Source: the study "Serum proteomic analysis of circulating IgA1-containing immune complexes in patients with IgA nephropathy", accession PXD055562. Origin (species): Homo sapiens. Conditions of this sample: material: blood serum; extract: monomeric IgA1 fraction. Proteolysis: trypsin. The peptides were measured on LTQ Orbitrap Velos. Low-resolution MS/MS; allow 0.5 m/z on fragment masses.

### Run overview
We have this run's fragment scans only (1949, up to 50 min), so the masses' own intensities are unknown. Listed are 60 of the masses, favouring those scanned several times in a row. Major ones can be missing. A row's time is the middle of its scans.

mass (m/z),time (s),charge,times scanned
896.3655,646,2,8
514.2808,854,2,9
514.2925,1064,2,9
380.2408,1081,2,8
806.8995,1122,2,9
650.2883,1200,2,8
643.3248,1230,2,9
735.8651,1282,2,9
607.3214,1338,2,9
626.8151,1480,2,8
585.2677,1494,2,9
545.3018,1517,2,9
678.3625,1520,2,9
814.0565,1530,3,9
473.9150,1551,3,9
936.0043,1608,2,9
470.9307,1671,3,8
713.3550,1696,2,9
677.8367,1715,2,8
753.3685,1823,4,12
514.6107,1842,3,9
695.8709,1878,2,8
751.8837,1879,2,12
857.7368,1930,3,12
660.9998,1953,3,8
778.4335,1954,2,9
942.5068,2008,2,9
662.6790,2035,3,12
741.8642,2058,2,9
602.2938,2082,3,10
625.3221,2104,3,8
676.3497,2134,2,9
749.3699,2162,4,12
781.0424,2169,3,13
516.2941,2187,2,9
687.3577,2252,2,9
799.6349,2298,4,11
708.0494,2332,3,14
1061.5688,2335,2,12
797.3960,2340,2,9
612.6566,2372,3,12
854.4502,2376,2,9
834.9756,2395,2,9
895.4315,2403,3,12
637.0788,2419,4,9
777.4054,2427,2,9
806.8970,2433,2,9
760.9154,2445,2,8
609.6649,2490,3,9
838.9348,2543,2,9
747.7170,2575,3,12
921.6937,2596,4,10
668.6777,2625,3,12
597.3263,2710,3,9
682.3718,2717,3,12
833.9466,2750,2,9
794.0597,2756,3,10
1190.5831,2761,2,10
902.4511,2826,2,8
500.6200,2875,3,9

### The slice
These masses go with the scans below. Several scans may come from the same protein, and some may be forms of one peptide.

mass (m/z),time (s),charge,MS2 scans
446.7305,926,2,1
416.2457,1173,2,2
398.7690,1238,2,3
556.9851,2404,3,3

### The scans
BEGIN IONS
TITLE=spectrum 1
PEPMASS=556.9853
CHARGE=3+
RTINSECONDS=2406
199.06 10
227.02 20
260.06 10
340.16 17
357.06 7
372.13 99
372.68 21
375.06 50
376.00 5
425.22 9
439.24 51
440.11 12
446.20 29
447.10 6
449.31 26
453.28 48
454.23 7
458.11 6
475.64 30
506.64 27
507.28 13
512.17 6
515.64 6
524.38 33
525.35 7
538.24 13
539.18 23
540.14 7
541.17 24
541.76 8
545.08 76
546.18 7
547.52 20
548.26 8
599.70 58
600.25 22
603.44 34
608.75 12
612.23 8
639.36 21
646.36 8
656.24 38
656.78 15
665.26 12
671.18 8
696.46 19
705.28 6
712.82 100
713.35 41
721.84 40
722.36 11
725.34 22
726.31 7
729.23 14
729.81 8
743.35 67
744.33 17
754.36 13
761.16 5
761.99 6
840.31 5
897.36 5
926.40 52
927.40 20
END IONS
Peak annotations:
| m/z | ion |
|---|---|
| 260.06 | y2 |
| 446.20 | y4 |
| 545.08 | y5 |
| 646.36 | y6 |
| 743.35 | y7 |
| 458.11 | y9(2+) |
| 515.64 | y10(2+) |
| 608.75 | y12(2+) |
| 665.26 | y13(2+) |
| 721.84 | y14(2+) |
| 227.02 | b2 |
| 340.16 | b3 |
| 453.28 | b4 |
| 639.36 | b6 |
| 754.36 | b7 |
| 926.40 | b9 |
| 512.17 | b10(2+) |
| 612.23 | b12(2+) |
| 705.28 | b14(2+) |
| 761.99 | b15(2+) |
| 725.34 | y7-18 |
| 897.36 | y9-18 |
| 449.31 | y9-18(2+) |
| 506.64 | y10-18(2+) |
| 603.44 | b12-18(2+) |
| 696.46 | b14-18(2+) |
| 199.06 | a2 |
| 372.13 | y7(2+) or y3-17 |
| 447.10 | y4 isotope |
| 454.23 | b4 isotope |
| 546.18 | y5 isotope |
| 744.33 | y7 isotope |
| 927.40 | b9 isotope |
Sequence: LIILVSDGDPTVGELK, very high

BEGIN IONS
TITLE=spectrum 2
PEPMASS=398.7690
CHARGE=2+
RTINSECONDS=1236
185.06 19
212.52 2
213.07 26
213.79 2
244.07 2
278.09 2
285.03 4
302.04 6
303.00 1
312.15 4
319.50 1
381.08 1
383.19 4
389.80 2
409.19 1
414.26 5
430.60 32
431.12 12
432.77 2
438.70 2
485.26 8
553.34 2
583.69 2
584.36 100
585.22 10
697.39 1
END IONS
Peak annotations:
| m/z | ion |
|---|---|
| 485.26 | y4 |
| 584.36 | y5 |
| 213.07 | b2 |
| 312.15 | b3 |
| 409.19 | b4 |
| 185.06 | a2 |
| 585.22 | y5 isotope |
Sequence: VIVPQLK, low; VLVQIPK, very low

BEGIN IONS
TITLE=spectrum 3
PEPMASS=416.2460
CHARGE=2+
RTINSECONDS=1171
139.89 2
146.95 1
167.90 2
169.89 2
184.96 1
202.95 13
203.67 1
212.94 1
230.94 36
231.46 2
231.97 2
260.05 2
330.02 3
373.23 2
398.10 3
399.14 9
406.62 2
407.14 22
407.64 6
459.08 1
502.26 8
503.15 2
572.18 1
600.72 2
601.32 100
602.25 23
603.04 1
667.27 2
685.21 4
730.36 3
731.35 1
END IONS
Peak annotations: nothing assigned
Sequence: none found

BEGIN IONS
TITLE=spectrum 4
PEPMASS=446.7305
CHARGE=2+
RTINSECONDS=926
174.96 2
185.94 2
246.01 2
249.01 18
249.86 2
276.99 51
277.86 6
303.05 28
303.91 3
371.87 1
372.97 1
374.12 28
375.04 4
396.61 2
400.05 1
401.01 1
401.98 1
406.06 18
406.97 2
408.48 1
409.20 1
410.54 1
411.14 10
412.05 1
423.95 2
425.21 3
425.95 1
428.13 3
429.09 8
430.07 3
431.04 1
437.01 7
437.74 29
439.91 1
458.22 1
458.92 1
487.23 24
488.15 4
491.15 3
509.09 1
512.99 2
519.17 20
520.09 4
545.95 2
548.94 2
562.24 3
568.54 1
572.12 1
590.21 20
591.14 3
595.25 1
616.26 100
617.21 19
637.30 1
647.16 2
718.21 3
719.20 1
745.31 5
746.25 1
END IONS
Peak annotations:
| m/z | ion |
|---|---|
| 375.04 | y3 |
| 616.26 | y5 |
| 745.31 | y6 |
| 276.99 | b2 |
| 718.21 | b6 |
| 249.01 | a2 |
| 437.74 | precursor-18(2+) |
| 617.21 | y5 isotope |
| 719.20 | b6 isotope |
| 746.25 | y6 isotope |
Sequence: FEQLAER, moderate; M[Oxidation]ETLNLR, very low

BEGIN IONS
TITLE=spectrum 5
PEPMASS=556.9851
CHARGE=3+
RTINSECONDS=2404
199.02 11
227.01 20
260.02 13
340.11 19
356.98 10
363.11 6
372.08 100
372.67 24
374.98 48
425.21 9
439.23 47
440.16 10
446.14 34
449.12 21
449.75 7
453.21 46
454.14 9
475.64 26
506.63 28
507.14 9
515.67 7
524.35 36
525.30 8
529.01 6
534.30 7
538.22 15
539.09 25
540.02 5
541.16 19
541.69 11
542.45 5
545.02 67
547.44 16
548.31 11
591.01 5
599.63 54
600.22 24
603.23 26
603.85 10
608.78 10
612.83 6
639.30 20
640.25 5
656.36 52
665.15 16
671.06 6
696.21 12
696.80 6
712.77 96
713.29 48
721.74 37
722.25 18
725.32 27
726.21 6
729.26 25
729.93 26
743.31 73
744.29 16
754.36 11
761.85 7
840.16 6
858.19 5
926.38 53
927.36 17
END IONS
Same precursor as scan 1 and at about the same time. The peaks in common include scan 1's y2, y4, y5, y7, y10(2+), y12(2+), y13(2+) and y14(2+).
Peak annotations:
| m/z | ion |
|---|---|
| 260.02 | y2 |
| 446.14 | y4 |
| 545.02 | y5 |
| 743.31 | y7 |
| 515.67 | y10(2+) |
| 608.78 | y12(2+) |
| 665.15 | y13(2+) |
| 721.74 | y14(2+) |
| 227.01 | b2 |
| 340.11 | b3 |
| 453.21 | b4 |
| 639.30 | b6 |
| 754.36 | b7 |
| 926.38 | b9 |
| 761.85 | b15(2+) |
| 725.32 | y7-18 |
| 449.12 | y9-18(2+) |
| 534.30 | b5-18 |
| 603.23 | b12-18(2+) |
| 696.21 | b14-18(2+) |
| 199.02 | a2 |
| 425.21 | a4 |
| 372.08 | y7(2+) or y3-17 |
| 454.14 | b4 isotope |
| 640.25 | b6 isotope |
| 726.21 | y7-18 isotope |
| 744.29 | y7 isotope |
| 927.36 | b9 isotope |
Sequence: LIILVSDGDPTVGELK, very high

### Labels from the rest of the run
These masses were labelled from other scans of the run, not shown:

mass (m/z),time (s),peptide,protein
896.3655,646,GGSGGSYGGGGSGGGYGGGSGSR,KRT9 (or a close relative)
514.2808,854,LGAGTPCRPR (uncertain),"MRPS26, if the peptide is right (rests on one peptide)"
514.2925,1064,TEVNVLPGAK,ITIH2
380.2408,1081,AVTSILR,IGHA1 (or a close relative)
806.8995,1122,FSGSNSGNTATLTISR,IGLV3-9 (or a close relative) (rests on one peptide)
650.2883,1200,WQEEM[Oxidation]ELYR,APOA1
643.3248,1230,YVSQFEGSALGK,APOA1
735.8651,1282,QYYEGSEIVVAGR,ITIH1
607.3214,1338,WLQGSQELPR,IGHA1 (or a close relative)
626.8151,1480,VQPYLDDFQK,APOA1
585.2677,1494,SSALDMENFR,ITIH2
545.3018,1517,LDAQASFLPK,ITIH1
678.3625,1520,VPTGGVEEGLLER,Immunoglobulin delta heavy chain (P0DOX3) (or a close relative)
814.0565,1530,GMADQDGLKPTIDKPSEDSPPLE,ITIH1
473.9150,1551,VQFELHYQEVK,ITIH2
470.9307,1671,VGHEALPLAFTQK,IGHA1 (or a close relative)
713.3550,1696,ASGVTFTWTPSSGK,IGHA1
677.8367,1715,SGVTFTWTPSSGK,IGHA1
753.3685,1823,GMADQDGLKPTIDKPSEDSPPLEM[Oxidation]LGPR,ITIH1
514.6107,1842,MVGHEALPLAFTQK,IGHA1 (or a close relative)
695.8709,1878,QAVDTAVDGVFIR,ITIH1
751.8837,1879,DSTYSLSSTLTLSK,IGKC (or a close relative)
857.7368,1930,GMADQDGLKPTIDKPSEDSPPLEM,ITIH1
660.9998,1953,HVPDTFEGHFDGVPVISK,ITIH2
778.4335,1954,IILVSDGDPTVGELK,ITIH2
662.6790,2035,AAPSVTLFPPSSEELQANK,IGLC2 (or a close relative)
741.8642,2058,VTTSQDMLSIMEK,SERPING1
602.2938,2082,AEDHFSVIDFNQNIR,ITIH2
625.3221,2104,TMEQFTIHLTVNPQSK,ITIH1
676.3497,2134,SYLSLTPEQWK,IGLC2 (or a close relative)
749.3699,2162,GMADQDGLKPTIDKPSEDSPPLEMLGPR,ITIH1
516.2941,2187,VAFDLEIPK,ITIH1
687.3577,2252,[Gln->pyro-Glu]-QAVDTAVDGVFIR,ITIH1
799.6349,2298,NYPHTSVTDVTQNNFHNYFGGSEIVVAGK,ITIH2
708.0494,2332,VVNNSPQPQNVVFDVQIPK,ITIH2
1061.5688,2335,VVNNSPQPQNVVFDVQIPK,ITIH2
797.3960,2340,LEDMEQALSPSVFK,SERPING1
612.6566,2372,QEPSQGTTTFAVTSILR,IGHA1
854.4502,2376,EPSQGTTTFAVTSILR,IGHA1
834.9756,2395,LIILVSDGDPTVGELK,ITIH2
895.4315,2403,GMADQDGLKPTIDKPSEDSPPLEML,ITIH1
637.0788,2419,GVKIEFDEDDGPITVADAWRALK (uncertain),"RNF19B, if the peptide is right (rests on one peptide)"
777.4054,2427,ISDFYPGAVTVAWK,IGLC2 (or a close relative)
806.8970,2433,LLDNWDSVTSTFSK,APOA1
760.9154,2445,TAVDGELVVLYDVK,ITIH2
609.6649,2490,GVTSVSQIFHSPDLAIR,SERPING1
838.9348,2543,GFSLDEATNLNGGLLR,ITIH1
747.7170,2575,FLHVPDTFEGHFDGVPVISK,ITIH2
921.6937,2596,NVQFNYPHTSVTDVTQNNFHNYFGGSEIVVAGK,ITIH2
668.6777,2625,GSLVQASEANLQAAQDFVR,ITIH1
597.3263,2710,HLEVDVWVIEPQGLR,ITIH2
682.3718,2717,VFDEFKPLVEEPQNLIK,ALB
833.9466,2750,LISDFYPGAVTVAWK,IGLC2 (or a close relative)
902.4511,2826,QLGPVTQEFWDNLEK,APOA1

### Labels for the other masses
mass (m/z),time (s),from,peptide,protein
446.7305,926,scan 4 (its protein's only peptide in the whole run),FEQLAER (uncertain),"VWA5B1, if the peptide is right (rests on one peptide)"
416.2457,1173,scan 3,not assigned,-
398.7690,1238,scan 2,VIVPQLK (uncertain),-
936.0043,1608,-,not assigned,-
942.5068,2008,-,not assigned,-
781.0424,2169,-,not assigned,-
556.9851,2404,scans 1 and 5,LIILVSDGDPTVGELK,ITIH2
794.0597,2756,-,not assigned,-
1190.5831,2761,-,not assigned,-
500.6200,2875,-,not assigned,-